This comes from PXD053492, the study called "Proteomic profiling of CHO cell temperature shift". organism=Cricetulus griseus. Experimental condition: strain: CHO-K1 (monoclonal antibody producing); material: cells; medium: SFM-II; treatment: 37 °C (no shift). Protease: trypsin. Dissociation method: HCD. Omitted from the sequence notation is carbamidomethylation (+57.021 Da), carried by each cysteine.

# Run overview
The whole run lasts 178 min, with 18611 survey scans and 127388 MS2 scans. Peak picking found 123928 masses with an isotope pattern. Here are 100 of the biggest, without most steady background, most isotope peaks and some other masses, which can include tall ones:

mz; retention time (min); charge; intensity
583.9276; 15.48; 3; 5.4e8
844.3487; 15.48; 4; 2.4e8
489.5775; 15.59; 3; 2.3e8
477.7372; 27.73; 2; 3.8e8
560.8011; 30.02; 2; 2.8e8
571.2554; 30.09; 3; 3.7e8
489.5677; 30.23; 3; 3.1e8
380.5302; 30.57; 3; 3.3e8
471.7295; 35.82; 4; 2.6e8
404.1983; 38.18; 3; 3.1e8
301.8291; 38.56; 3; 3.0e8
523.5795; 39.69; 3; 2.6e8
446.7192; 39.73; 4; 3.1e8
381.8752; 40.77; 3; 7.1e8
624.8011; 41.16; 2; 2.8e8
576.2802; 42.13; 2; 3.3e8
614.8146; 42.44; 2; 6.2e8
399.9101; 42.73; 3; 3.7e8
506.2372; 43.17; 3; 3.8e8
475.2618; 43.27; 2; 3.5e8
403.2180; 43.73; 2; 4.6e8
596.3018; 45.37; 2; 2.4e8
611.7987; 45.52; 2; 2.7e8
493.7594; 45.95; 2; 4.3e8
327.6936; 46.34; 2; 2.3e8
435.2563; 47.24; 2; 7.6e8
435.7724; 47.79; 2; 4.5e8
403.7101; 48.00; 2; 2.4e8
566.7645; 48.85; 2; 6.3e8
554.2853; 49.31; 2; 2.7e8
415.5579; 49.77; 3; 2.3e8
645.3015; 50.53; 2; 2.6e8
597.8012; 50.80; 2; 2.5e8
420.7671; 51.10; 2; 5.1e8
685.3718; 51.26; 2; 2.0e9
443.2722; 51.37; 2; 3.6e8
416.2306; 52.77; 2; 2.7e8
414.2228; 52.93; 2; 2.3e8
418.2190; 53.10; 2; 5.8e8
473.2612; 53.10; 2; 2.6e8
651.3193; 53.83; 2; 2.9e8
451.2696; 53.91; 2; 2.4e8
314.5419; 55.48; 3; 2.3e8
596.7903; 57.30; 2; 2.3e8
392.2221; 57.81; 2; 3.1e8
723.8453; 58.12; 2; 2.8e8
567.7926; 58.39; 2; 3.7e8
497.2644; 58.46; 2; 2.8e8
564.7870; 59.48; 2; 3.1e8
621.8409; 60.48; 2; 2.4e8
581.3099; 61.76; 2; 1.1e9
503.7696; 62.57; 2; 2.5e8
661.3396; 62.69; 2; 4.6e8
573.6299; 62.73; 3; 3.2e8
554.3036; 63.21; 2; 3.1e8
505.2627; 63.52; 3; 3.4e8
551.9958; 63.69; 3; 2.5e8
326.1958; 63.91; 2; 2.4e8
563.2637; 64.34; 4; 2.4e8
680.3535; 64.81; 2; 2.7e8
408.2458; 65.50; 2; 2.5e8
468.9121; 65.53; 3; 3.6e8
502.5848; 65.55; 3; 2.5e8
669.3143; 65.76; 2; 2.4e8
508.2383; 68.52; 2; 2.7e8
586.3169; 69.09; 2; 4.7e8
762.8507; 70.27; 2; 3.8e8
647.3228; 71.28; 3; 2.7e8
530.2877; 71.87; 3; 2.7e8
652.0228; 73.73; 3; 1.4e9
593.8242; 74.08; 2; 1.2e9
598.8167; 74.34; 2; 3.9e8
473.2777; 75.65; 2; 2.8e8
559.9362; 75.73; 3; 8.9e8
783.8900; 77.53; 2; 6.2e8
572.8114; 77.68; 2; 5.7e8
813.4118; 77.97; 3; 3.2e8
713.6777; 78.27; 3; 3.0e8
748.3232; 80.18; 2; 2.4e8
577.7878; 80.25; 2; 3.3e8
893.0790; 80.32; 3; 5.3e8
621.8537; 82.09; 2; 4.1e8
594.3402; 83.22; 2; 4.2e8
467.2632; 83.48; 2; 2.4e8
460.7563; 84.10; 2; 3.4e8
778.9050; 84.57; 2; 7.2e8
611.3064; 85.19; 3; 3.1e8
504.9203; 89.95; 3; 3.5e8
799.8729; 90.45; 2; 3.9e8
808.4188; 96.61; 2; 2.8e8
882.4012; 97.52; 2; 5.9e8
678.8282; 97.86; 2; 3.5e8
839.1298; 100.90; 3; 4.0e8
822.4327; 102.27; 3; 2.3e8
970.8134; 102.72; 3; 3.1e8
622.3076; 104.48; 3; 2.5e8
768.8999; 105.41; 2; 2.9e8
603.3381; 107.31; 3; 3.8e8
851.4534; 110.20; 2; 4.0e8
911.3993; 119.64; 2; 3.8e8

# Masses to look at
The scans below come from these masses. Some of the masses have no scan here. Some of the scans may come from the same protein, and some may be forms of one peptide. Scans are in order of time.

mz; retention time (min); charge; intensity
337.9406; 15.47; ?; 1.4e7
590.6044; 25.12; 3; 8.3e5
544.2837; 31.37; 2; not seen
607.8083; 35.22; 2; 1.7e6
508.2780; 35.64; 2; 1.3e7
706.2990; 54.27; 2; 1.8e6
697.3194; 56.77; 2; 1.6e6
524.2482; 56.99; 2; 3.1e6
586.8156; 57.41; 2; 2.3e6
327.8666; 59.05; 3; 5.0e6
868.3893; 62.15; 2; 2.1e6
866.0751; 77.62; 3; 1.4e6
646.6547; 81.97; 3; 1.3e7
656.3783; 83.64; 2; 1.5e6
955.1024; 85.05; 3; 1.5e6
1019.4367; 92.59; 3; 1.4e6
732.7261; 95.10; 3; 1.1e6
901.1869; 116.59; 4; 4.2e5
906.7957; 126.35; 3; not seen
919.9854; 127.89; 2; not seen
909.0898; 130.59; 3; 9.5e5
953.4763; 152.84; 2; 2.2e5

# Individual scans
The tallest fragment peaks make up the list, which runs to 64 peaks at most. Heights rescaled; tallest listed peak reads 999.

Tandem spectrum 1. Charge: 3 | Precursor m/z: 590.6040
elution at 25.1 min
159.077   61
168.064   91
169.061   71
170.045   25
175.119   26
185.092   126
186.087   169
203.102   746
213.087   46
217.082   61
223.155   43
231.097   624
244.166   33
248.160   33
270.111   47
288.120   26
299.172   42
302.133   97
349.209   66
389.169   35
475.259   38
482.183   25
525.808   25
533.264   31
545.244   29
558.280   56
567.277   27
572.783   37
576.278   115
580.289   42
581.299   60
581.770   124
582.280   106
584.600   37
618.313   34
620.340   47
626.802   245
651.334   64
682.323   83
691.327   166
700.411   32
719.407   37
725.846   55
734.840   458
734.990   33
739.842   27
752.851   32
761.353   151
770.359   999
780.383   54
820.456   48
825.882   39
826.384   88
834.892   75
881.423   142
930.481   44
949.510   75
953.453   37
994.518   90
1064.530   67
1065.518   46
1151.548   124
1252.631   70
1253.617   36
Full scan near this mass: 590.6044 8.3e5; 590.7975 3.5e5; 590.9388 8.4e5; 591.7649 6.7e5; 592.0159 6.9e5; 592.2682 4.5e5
Candidates:
  TEASETSDETVRDTTK, firm, 99%
Protein: Zinc finger CCCH domain-containing protein 11A isoform X4 (Zc3h11a, A0A9J7GXN8)
Fragment assignments:
159.08 AS internal
203.10 a2
213.09 b2-18
217.08 SE internal
231.10 b2
248.16 y2
270.11 EAS-18 internal
288.12 EAS internal
302.13 b3
349.21 y3
389.17 b4
475.26 y8^2
567.28 y10-18^2
576.28 y10^2
584.60 precursor-18^3
620.34 y5
626.80 y11^2
682.32 y12-18^2
691.33 y12^2
719.41 y6
725.85 y13-18^2
734.84 y13^2
761.35 y14-18^2
770.36 y14^2
820.46 y7
825.88 y15-18^2
826.38 y15-17^2
834.89 y15^2
949.51 y8
1064.53 y9
1151.55 y10

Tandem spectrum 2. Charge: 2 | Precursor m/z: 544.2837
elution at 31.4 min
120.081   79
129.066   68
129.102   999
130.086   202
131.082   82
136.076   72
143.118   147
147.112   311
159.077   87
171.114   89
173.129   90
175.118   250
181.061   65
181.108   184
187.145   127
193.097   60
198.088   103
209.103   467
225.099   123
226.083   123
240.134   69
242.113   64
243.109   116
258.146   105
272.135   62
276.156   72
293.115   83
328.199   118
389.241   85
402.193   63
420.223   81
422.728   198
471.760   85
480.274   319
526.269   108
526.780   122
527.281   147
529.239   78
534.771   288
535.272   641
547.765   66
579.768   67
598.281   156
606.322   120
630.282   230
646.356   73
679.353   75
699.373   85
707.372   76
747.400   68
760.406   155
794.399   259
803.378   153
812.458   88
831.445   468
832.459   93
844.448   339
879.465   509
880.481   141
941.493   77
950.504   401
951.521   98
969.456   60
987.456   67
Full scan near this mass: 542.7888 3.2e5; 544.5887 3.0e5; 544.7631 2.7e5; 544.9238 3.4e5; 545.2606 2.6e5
Candidates:
  HASLQTFQR, firm, 99%
Protein: Gem-associated protein 5 (Gemin5, A0A9J7GHQ5)
Fragment assignments:
120.08 Imm-F
175.12 y1
181.11 a2
209.10 b2
679.35 y5
879.47 y7
950.50 y8

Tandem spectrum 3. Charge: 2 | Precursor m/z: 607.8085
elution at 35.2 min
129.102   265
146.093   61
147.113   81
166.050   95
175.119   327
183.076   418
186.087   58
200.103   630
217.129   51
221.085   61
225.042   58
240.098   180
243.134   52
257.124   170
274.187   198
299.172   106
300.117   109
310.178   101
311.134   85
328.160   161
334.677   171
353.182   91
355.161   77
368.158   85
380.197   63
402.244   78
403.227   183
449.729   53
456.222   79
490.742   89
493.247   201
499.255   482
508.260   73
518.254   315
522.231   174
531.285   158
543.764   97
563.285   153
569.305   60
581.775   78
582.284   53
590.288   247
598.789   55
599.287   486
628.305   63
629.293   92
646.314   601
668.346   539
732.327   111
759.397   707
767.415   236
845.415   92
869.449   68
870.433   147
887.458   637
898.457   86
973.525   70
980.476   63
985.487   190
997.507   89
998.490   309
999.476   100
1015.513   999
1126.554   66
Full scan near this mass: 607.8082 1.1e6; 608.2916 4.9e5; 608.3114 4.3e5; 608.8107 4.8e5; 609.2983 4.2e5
Candidates:
  AQQQLQDEVR, firm, 99%
Protein: Mitotic spindle assembly checkpoint protein MAD1 (MAD1L1, Q80YF0)
Fragment assignments:
175.12 y1
183.08 b2-17
200.10 b2
257.12 QQ internal
274.19 y2
311.13 b3-17
328.16 b3
380.20 y6^2
403.23 y3
456.22 b4
499.26 y8-18^2
508.26 y8^2
518.25 y4
563.29 y9-18^2
569.31 b5
628.31 y5-18
629.29 y5-17
646.31 y5
759.40 y6
869.45 y7-18
870.43 y7-17
887.46 y7
997.51 y8-18
998.49 y8-17
1015.51 y8
1126.55 y9-17
Probably mixed in: ETSMVHELNR/2 at m/z 608.29, with y3 402.24, y4 531.29, y5 668.35, y6 767.42, y7 898.46, y8 985.49

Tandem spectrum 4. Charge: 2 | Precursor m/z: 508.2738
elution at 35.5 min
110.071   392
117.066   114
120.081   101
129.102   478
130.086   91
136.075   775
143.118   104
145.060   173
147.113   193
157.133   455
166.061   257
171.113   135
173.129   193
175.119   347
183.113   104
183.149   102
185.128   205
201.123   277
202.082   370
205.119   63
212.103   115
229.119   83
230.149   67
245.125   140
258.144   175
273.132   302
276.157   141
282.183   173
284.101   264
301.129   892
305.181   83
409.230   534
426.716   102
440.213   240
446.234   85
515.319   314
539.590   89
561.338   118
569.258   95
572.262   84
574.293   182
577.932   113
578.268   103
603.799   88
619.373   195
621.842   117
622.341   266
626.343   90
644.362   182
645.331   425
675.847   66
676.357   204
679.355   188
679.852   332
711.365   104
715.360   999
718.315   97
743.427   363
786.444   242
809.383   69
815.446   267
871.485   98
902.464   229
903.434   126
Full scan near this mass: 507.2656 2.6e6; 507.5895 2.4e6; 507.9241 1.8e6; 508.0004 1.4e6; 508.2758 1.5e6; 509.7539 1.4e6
Candidates:
  SGGAVEPLGTK, firm, 99%
Protein: Zinc finger protein ZPR1 (Zpr1, A0A3L7HSE5)
Fragment assignments:
117.07 a2
129.10 y1-18
130.09 y1-17
145.06 b2
147.11 y1
202.08 b3
230.15 y2-18
305.18 y3
515.32 y5
626.34 y6-18
644.36 y6
711.37 b8
743.43 y7
871.49 y9

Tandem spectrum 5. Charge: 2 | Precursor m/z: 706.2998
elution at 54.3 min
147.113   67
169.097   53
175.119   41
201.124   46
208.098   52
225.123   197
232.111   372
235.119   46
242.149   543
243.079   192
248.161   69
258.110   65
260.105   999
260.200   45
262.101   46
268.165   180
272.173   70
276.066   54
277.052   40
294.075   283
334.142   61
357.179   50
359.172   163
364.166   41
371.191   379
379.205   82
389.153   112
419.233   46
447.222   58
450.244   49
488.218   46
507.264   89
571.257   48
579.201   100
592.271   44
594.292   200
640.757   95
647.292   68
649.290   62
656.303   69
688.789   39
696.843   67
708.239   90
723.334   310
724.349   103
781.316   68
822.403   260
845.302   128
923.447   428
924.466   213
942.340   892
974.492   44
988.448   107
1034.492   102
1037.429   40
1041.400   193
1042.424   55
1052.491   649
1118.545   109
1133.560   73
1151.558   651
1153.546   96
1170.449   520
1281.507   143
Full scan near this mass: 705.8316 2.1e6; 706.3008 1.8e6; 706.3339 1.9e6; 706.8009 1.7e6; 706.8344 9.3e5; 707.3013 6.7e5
Candidates:
  LQEVPHEGPMCD, firm, 99%
Protein: Serine/threonine-protein phosphatase (I79_005760, G3H627)
Fragment assignments:
225.12 b2-17
242.15 b2
276.07 y2-18
294.08 y2
357.18 QEV internal
371.19 b3
579.20 y5
640.76 y11-18^2
708.24 y6
845.30 y7
942.34 y8
1041.40 y9
1118.55 b10
1170.45 y10
1281.51 y11-17

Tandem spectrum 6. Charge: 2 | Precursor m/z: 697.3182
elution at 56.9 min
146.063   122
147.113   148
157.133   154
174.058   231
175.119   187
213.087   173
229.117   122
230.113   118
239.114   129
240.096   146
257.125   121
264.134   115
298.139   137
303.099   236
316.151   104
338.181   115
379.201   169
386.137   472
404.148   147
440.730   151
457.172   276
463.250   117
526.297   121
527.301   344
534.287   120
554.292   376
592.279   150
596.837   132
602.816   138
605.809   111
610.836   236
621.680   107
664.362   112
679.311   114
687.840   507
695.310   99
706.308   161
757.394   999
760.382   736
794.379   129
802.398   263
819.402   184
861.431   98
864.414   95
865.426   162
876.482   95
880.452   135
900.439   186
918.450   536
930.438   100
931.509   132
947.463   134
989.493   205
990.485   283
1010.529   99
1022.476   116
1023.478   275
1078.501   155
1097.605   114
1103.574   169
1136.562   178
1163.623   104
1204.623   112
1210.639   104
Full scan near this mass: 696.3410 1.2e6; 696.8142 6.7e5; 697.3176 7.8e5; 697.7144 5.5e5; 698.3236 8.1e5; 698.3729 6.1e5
Candidates:
  VSEMQLNAMDQK, good, 90%
Protein: Mitotic spindle assembly checkpoint protein MAD1 (MAD1L1, Q80YF0)
Fragment assignments:
147.11 y1
298.14 b3-18
316.15 b3
592.28 y5
819.40 y7
930.44 y8-17
947.46 y8
1078.50 y9

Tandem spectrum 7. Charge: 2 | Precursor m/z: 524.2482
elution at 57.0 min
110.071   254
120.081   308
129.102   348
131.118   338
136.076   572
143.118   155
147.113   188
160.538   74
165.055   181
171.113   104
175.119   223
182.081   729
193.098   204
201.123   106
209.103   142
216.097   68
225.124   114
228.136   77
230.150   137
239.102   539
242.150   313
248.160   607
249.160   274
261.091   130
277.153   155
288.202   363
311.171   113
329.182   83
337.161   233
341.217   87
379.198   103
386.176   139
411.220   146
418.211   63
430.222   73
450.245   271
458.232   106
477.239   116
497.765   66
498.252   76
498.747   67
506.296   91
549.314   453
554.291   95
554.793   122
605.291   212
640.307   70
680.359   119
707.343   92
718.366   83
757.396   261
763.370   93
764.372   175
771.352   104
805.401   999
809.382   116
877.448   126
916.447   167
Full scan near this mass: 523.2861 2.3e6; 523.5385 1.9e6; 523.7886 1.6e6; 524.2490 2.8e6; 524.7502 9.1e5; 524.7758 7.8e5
Candidates:
  AHQLVMEGY, firm, 99%
Protein: Serine/threonine-protein phosphatase (I79_005760, G3H627)
Fragment assignments:
110.07 Imm-H
136.08 Imm-Y
182.08 y1
209.10 b2
239.10 y2
337.16 b3
341.22 QLV internal
450.25 b4
549.31 b5
680.36 b6

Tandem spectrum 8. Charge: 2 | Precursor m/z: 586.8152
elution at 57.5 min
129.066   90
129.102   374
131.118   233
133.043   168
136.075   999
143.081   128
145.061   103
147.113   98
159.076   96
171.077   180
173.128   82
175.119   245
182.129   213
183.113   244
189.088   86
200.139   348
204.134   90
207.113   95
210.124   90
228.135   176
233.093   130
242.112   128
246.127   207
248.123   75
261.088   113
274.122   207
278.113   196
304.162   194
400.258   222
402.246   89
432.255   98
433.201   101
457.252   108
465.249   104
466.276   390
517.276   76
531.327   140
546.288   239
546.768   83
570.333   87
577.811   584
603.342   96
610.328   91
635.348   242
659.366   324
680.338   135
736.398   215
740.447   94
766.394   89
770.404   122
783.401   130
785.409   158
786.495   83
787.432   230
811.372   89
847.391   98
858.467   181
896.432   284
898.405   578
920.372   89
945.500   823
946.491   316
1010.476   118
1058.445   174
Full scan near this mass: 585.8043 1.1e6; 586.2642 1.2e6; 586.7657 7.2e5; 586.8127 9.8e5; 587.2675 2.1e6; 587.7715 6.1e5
Candidates:
  QVSAQLLEER, firm, 99%
Protein: Mitotic spindle assembly checkpoint protein MAD1 (MAD1L1, Q80YF0)
Fragment assignments:
175.12 y1
200.14 a2
210.12 b2-18
228.14 b2
304.16 y2
433.20 y3
546.29 y4
577.81 precursor-18^2
659.37 y5
770.40 y6-17
787.43 y6
858.47 y7
945.50 y8

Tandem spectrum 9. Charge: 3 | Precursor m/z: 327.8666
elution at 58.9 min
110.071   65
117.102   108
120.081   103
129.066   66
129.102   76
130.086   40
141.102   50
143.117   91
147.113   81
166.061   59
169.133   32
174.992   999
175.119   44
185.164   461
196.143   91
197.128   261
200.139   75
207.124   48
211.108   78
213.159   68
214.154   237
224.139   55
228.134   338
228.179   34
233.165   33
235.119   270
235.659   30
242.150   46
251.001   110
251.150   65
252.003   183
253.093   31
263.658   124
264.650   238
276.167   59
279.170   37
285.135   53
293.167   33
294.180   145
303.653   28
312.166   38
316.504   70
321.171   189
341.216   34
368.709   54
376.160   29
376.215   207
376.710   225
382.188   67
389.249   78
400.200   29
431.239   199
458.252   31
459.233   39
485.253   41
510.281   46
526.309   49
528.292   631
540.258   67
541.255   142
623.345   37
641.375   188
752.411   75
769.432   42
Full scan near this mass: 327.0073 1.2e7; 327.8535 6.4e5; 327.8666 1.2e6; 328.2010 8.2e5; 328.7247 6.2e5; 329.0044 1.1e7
Candidates:
  LVQIPHFK, firm, 99%
Protein: Zinc finger protein ZPR1 (Zpr1, A0A3L7HSE5)
Fragment assignments:
110.07 Imm-H
120.08 Imm-F
129.10 y1-18
130.09 y1-17
147.11 y1
185.16 a2
213.16 b2
264.65 y4^2
294.18 y2
341.22 b3
376.71 y6-17^2
382.19 PHF internal
431.24 y3
510.28 y4-18
528.29 y4
641.38 y5
752.41 y6-17
769.43 y6

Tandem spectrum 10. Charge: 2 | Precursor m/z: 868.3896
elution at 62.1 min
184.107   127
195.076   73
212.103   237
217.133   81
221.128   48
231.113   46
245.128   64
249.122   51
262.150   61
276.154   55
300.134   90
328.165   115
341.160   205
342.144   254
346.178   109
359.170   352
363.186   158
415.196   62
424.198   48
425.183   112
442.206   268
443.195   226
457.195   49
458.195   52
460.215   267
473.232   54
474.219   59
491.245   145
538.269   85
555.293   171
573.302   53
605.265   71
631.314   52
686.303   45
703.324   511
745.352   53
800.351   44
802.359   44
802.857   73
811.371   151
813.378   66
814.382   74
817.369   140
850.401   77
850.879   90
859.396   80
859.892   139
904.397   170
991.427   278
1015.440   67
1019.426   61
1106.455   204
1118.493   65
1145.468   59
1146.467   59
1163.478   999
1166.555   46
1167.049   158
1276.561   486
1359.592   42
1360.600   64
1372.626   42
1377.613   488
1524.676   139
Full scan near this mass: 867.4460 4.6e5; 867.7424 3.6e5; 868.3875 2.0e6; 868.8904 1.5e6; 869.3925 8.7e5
Candidates:
  NPFTLGDSSNPDQSEK, firm, 99%
Protein: Zinc finger protein ZPR1 (Zpr1, A0A3L7HSE5)
Fragment assignments:
184.11 a2
195.08 b2-17
212.10 b2
217.13 PF-28 internal
221.13 FT-28 internal
231.11 FT-18 internal
245.13 PF internal
249.12 FT internal
276.15 y2
328.17 PFT-18 internal
341.16 b3-18
342.14 b3-17
346.18 PFT internal
359.17 b3
363.19 y3
442.21 b4-18
443.20 b4-17
460.22 b4
473.23 y4-18
474.22 y4-17
491.25 y4
555.29 b5-18
573.30 b5
686.30 y6-17
703.32 y6
745.35 b7
802.36 y15-18^2
802.86 y15-17^2
811.37 y15^2
817.37 y7
904.40 y8
991.43 y9
1015.44 b10-18
1106.46 y10
1145.47 y11-18
1146.47 y11-18 M+1
1163.48 y11
1276.56 y12
1359.59 y13-18
1360.60 y13-18 M+1
1377.61 y13
1524.68 y14

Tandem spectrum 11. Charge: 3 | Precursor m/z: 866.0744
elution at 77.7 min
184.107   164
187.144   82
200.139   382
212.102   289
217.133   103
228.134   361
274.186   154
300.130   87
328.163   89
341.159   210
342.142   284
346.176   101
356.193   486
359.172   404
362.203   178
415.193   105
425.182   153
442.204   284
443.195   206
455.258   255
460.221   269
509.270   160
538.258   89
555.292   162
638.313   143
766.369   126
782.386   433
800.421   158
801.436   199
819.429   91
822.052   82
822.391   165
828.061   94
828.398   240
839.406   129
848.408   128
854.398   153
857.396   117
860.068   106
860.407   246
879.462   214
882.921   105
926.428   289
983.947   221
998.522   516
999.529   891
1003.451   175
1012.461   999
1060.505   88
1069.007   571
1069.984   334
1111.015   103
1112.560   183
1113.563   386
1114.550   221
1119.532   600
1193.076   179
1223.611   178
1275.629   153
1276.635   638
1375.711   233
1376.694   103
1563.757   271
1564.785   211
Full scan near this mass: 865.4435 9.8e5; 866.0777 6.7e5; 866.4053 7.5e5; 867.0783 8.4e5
Compared with scan 10, the neutral mass is about 860.44 Da heavier. The peaks in common include that scan's b2, b3 and b4. Shifted by that mass: scan 10's y3 to 1223.61 (y10 here), y6 to 1563.76 (y13 here).
Candidates:
  NPFTLGDSSNPDQSEKLQEFSQK, firm, 99%
Protein: Zinc finger protein ZPR1 (Zpr1, A0A3L7HSE5)
Fragment assignments:
184.11 a2
212.10 b2
328.16 PFT-18 internal
341.16 b3-18
342.14 b3-17
346.18 PFT internal
359.17 b3
362.20 y3
442.20 b4-18
443.20 b4-17
460.22 b4
509.27 y4
555.29 b5-18
638.31 y5
766.37 y6
782.39 y13^2
828.06 y22^3
828.40 y22^3 M+1
839.41 y14^2
860.07 precursor-18^3
860.41 precursor-17^3
879.46 y7
882.92 y15^2
926.43 y16^2
983.95 y17^2
1003.45 y18-18^2
1012.46 y18^2
1060.51 y19-17^2
1069.01 y19^2
1111.02 y20-17^2
1119.53 y20^2
1193.08 y21^2
1223.61 y10
1563.76 y13
Probably mixed in: NIQVYNPTPNSLDVR/2 at m/z 865.45, with b2 228.13, y2 274.19, b3 356.19, b4 455.26, y7 800.42, y9 998.52, y10 1112.56, y11 1275.63

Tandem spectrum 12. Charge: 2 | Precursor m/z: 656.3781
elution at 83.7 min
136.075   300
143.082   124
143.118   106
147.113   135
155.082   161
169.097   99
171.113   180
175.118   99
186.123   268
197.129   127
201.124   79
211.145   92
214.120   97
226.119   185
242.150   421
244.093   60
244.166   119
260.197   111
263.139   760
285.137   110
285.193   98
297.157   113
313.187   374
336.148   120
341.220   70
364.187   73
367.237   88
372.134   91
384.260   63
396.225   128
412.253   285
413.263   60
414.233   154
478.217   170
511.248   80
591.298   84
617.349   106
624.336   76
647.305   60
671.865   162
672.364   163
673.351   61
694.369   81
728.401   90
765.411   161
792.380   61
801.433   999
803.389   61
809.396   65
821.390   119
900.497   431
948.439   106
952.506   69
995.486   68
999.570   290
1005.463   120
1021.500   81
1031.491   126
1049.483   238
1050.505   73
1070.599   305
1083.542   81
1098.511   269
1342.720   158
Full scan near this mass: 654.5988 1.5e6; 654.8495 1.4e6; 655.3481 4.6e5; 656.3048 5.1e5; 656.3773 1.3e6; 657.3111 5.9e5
Candidates:
  AAVAVVPLISEDK, firm, 99%
Protein: Zinc finger CCCH domain-containing protein 11A isoform X4 (Zc3h11a, A0A9J7GXN8)
Fragment assignments:
143.08 b2
147.11 y1
242.15 b3
285.19 a4
313.19 b4
341.22 AVAV internal
384.26 a5
412.25 b5
478.22 y4
591.30 y5
801.43 y7
900.50 y8
999.57 y9
1070.60 y10

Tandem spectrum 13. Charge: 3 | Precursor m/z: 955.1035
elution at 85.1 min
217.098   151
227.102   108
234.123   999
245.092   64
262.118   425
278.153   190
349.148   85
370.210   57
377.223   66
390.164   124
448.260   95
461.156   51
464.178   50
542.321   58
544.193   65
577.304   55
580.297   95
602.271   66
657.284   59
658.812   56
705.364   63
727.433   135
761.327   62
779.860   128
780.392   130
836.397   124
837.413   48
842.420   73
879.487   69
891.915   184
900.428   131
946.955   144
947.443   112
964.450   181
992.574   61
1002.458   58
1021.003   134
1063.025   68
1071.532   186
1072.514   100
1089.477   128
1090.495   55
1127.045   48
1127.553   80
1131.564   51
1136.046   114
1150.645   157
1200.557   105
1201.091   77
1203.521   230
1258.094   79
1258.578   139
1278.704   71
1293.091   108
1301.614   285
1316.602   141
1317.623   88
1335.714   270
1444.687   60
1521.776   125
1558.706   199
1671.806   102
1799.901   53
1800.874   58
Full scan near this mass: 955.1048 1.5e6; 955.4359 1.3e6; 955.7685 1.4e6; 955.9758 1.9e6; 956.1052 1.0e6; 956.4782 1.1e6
Candidates:
  NFSDEETLQQLNQLNSCHQEAVMK, firm, 99%
Protein: Atrial natriuretic peptide-converting enzyme (I79_015512, G3HWZ6)
Fragment assignments:
234.12 a2
245.09 b2-17
262.12 b2
278.15 y2
349.15 b3
370.21 LQQ internal
377.22 y3
448.26 y4
464.18 b4
577.30 y5
602.27 y10^2
658.81 y11^2
705.36 y6
779.86 y13^2
836.40 y14^2
842.42 y7
891.92 y15-17^2
900.43 y15^2
964.45 y16^2
1002.46 y8
1021.00 y17^2
1063.03 y18-17^2
1071.53 y18^2
1089.48 y9
1127.05 y19-18^2
1127.55 y19-17^2
1136.05 y19^2
1200.56 y20^2
1203.52 y10
1258.09 y21^2
1293.09 y22-17^2
1301.61 y22^2
1316.60 y11
1444.69 y12
1558.71 y13
1671.81 y14

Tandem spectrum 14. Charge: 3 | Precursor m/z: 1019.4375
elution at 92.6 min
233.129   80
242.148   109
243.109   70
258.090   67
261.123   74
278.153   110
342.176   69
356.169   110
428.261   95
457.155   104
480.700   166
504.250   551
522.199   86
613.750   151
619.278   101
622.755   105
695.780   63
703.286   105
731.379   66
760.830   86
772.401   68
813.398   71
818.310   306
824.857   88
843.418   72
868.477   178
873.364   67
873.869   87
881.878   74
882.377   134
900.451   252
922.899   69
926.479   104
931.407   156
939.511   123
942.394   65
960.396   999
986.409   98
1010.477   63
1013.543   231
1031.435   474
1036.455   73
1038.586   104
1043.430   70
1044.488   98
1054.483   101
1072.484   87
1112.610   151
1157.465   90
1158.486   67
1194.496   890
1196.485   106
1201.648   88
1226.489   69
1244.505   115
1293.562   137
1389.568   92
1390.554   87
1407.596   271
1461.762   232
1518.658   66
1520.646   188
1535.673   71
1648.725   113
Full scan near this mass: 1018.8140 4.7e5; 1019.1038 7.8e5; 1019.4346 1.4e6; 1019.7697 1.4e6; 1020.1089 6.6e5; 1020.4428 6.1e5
Candidates:
  AHFTMDDPAGNSYLQNVYAPEDDPEMK via the M+1 peak, firm, 99%
Protein: Zinc finger protein ZPR1 (Zpr1, A0A3L7HSE5)
Fragment assignments:
242.15 LQ internal
243.11 QN internal
261.12 y2-17
278.15 y2
342.18 QNV internal
356.17 b3
457.16 PEDD internal
480.70 y8^2
504.25 y4
613.75 b12-18^2
619.28 y5
622.76 b12^2
695.78 b13-17^2
703.29 b6
760.83 b14^2
818.31 b7
824.86 b15^2
873.36 b16-17^2
873.87 b16-17^2 M+1
881.88 b16^2
882.38 b16^2 M+1
922.90 b17-17^2
931.41 b17^2
942.39 y8-18
960.40 y8
986.41 b9
1031.44 y9
1043.43 b10
1157.47 b11
1194.50 y10
1226.49 b12-18
1244.51 b12
1293.56 y11
1389.57 b25^2
1390.55 b13-17
1407.60 y12
1518.66 y13-17
1520.65 b14
1535.67 y13
1648.73 b15

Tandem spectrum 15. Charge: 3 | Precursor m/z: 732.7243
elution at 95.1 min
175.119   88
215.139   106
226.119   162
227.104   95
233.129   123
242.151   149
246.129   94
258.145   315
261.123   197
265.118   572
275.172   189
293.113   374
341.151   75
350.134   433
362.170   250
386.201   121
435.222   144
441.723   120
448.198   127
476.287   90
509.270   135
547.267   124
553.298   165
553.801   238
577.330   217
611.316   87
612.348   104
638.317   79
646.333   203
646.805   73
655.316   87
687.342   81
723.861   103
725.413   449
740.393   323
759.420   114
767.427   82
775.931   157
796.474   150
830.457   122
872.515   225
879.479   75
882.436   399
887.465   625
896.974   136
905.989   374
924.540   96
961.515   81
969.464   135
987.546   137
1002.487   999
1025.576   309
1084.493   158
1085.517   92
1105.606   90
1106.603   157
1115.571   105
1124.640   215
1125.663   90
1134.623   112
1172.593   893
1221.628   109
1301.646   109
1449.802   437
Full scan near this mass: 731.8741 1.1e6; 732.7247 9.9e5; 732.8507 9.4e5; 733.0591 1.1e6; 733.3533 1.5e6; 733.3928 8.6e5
Candidates:
  SGLQPYTPEVVTQALNTHLK, good, 90%
Protein: tRNA pseudouridine synthase (H671_2g6112, A0A061IHN9)
Fragment assignments:
258.15 b3
362.17 PYT internal
386.20 b4
612.35 y5
725.41 y13^2
767.43 y14-17^2
775.93 y14^2
796.47 y7
896.97 y16-18^2
905.99 y16^2
924.54 y8
961.52 y17-17^2
1025.58 y9
1124.64 y10
1449.80 y13
Probably mixed in: YFHVVIAGPQDSPFEGGTFK/3 at m/z 732.69, with b3 448.20, y5 509.27, b4 547.27, y6 638.32, b5 646.33, b6 759.42, b7 830.46, y8 882.44, y9 969.46, y10 1084.49

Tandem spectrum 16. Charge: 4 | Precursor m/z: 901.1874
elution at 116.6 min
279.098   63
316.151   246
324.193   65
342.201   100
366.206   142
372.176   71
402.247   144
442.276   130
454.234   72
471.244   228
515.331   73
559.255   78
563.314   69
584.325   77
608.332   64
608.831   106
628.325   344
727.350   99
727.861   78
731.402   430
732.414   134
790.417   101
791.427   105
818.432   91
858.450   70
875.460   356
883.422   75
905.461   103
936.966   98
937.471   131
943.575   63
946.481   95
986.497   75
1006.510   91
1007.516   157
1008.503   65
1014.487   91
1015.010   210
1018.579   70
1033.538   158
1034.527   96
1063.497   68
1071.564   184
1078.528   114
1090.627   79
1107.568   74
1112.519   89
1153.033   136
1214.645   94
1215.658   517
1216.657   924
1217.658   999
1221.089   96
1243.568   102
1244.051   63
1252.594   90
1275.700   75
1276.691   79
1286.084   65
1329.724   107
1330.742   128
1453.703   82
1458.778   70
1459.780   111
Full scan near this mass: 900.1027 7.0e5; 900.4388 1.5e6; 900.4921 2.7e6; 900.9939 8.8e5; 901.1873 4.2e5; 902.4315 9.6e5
Candidates:
  SLDVAAMQEAAQHLIGTHDFSAFQSAGSPATSTVR, good, 90%
Protein: tRNA pseudouridine synthase (H671_2g6112, A0A061IHN9)
Fragment assignments:
316.15 b3
366.21 y7^2
563.31 y5
731.40 y7
818.43 y8
875.46 y9
937.47 b18^2
946.48 y10
1033.54 y11
1221.09 b23^2

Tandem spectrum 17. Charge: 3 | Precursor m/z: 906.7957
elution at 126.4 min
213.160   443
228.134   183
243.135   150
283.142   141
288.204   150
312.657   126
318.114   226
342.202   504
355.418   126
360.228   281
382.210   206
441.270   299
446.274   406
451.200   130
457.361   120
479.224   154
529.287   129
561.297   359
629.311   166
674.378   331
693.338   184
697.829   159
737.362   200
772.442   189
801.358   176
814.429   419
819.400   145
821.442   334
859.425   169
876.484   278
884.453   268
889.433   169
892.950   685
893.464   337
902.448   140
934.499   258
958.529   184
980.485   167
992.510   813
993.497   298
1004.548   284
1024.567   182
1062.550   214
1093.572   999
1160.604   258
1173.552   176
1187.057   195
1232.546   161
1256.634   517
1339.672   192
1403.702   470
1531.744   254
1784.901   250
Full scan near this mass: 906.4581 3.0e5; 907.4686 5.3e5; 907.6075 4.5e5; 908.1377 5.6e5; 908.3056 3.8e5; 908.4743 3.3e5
Candidates:
  VLEVYTTQPGVQFYTGNFLDGTLR, firm, 99%
Protein: Aldose 1-epimerase (Galm, G3HSZ6)
Fragment assignments:
213.16 b2
228.13 VQ internal
243.14 LE internal
283.14 QPG internal
288.20 y2
342.20 b3
382.21 QPGV internal
441.27 b4
446.27 y4
561.30 y5
674.38 y6
693.34 y12-18^2
821.44 y7
884.45 y16-17^2
892.95 y16^2
934.50 b8
992.51 y9
1093.57 y10
1256.63 y11
1403.70 y12
1531.74 y13
1784.90 y16

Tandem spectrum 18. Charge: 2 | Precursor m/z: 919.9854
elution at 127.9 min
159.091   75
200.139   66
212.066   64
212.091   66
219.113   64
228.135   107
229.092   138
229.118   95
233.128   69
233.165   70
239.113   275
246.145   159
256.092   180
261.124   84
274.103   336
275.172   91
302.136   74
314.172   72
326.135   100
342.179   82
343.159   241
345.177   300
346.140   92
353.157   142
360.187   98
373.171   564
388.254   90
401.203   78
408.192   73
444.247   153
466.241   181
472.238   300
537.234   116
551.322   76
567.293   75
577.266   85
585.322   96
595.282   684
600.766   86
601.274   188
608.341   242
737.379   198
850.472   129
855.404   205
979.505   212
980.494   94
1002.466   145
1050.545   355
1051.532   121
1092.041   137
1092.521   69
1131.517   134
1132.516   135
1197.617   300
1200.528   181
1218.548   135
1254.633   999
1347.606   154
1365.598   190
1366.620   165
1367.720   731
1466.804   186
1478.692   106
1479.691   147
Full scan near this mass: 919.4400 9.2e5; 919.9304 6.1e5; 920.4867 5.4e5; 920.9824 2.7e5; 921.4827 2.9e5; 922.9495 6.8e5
Candidates:
  ASDVVLGFAELEGYLQK, good, 90%
Protein: Aldose 1-epimerase (Galm, G3HSZ6)
Fragment assignments:
219.11 FA internal
256.09 b3-18
274.10 b3
275.17 y2
302.14 SDV internal
314.17 DVV internal
345.18 a4
373.17 b4
388.25 y3
401.20 SDVV internal
444.25 a5
472.24 b5
551.32 y4
585.32 b6
608.34 y5
737.38 y6
850.47 y7
979.51 y8
1050.55 y9
1197.62 y10
1254.63 y11
1367.72 y12
1466.80 y13

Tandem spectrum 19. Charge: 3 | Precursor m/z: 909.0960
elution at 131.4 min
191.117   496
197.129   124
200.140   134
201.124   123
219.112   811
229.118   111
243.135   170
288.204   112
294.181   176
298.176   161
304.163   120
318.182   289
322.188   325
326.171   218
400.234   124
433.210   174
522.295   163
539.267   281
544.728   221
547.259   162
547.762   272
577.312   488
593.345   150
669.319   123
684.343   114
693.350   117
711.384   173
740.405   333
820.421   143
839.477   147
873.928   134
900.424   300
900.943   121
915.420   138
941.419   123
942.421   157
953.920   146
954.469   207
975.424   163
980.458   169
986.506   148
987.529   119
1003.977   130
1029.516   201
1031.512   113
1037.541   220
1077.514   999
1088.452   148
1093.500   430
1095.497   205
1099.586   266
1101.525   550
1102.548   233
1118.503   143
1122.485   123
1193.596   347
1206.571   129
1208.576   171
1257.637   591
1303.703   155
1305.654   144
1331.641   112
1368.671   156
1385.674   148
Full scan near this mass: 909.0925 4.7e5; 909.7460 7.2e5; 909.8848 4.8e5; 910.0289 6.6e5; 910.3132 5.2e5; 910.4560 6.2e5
Candidates: unknown
Seems to contain ions of: FGVEQGVDM[+15.9949]VFASFIR/2 at m/z 909.44, with y2 288.20, b3 304.16, b4 433.21, y5 593.35, y6 740.41, y7 839.48, y8 986.51, y11 1257.64

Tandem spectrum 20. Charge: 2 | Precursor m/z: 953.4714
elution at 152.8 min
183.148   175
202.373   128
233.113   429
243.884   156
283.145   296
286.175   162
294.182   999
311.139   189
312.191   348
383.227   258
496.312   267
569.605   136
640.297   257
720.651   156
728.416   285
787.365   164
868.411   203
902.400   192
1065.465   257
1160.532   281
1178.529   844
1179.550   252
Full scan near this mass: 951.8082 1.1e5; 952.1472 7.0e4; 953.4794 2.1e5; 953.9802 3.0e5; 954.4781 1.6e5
Candidates:
  YFTDLFDYLPLTALVD, good, 90%
Protein: Serine/threonine-protein phosphatase (I79_005760, G3H627)
Fragment assignments:
233.11 y2
283.15 a2
286.18 LTA internal
294.18 PLT-18 internal
311.14 b2
312.19 PLT internal
383.23 PLTA internal
496.31 PLTAL internal
640.30 b5
728.42 y7
787.37 b6
902.40 b7
1065.47 b8
1160.53 b9-18
1178.53 b9

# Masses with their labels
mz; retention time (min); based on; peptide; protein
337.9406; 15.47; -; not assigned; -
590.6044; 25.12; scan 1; TEASETSDETVRDTTK; Zc3h11a
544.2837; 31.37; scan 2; HASLQTFQR; Gemin5
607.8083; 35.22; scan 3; AQQQLQDEVR; MAD1L1
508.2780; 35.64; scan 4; SGGAVEPLGTK; Zpr1
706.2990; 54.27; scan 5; LQEVPHEGPMCD; Serine/threonine-protein phosphatase (G3H627)
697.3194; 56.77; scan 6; VSEMQLNAMDQK; MAD1L1
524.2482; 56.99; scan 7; AHQLVMEGY; Serine/threonine-protein phosphatase (G3H627)
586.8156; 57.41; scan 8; QVSAQLLEER; MAD1L1
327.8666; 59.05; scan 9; LVQIPHFK; Zpr1
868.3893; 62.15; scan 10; NPFTLGDSSNPDQSEK; Zpr1
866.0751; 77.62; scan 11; NPFTLGDSSNPDQSEKLQEFSQK; Zpr1
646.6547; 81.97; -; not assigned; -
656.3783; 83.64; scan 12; AAVAVVPLISEDK; Zc3h11a
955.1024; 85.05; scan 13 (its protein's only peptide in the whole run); NFSDEETLQQLNQLNSCHQEAVMK; Atrial natriuretic peptide-converting enzyme (G3HWZ6) (rests on one peptide)
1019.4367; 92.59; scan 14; AHFTMDDPAGNSYLQNVYAPEDDPEMK via the M+1 peak; Zpr1
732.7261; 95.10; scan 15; SGLQPYTPEVVTQALNTHLK; tRNA pseudouridine synthase (A0A061IHN9)
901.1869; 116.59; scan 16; SLDVAAMQEAAQHLIGTHDFSAFQSAGSPATSTVR; tRNA pseudouridine synthase (A0A061IHN9)
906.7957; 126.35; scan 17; VLEVYTTQPGVQFYTGNFLDGTLR; Galm
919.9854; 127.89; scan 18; ASDVVLGFAELEGYLQK; Galm
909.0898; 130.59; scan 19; not assigned; -
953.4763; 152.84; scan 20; YFTDLFDYLPLTALVD; Serine/threonine-protein phosphatase (G3H627)

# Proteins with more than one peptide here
- Scans 1 and 12: 2 peptides of Zinc finger CCCH domain-containing protein 11A isoform X4 (Zc3h11a, A0A9J7GXN8). These scans cover residues 515-530 and 681-693 of its 791 residues.
- Scans 3, 6 and 8: 3 peptides of Mitotic spindle assembly checkpoint protein MAD1 (MAD1L1, Q80YF0). These scans cover residues 166-177 and 365-384 of its 717 residues.
- Scans 4, 9, 10, 11 and 14: 5 peptides of Zinc finger protein ZPR1 (Zpr1, A0A3L7HSE5). These scans cover residues 272-279, 300-310, 368-390 and 401-427 of its 459 residues.
- Scans 5, 7 and 20: 3 peptides of Serine/threonine-protein phosphatase (I79_005760, G3H627). These scans cover residues 192-207, 233-244 and 287-295 of its 356 residues.
- Scans 15 and 16: 2 peptides of tRNA pseudouridine synthase (H671_2g6112, A0A061IHN9). These scans cover residues 111-130 and 186-220 of its 348 residues.
- Scans 17 and 18: 2 peptides of Aldose 1-epimerase (Galm, G3HSZ6). These scans cover residues 52-68 and 268-291 of its 342 residues.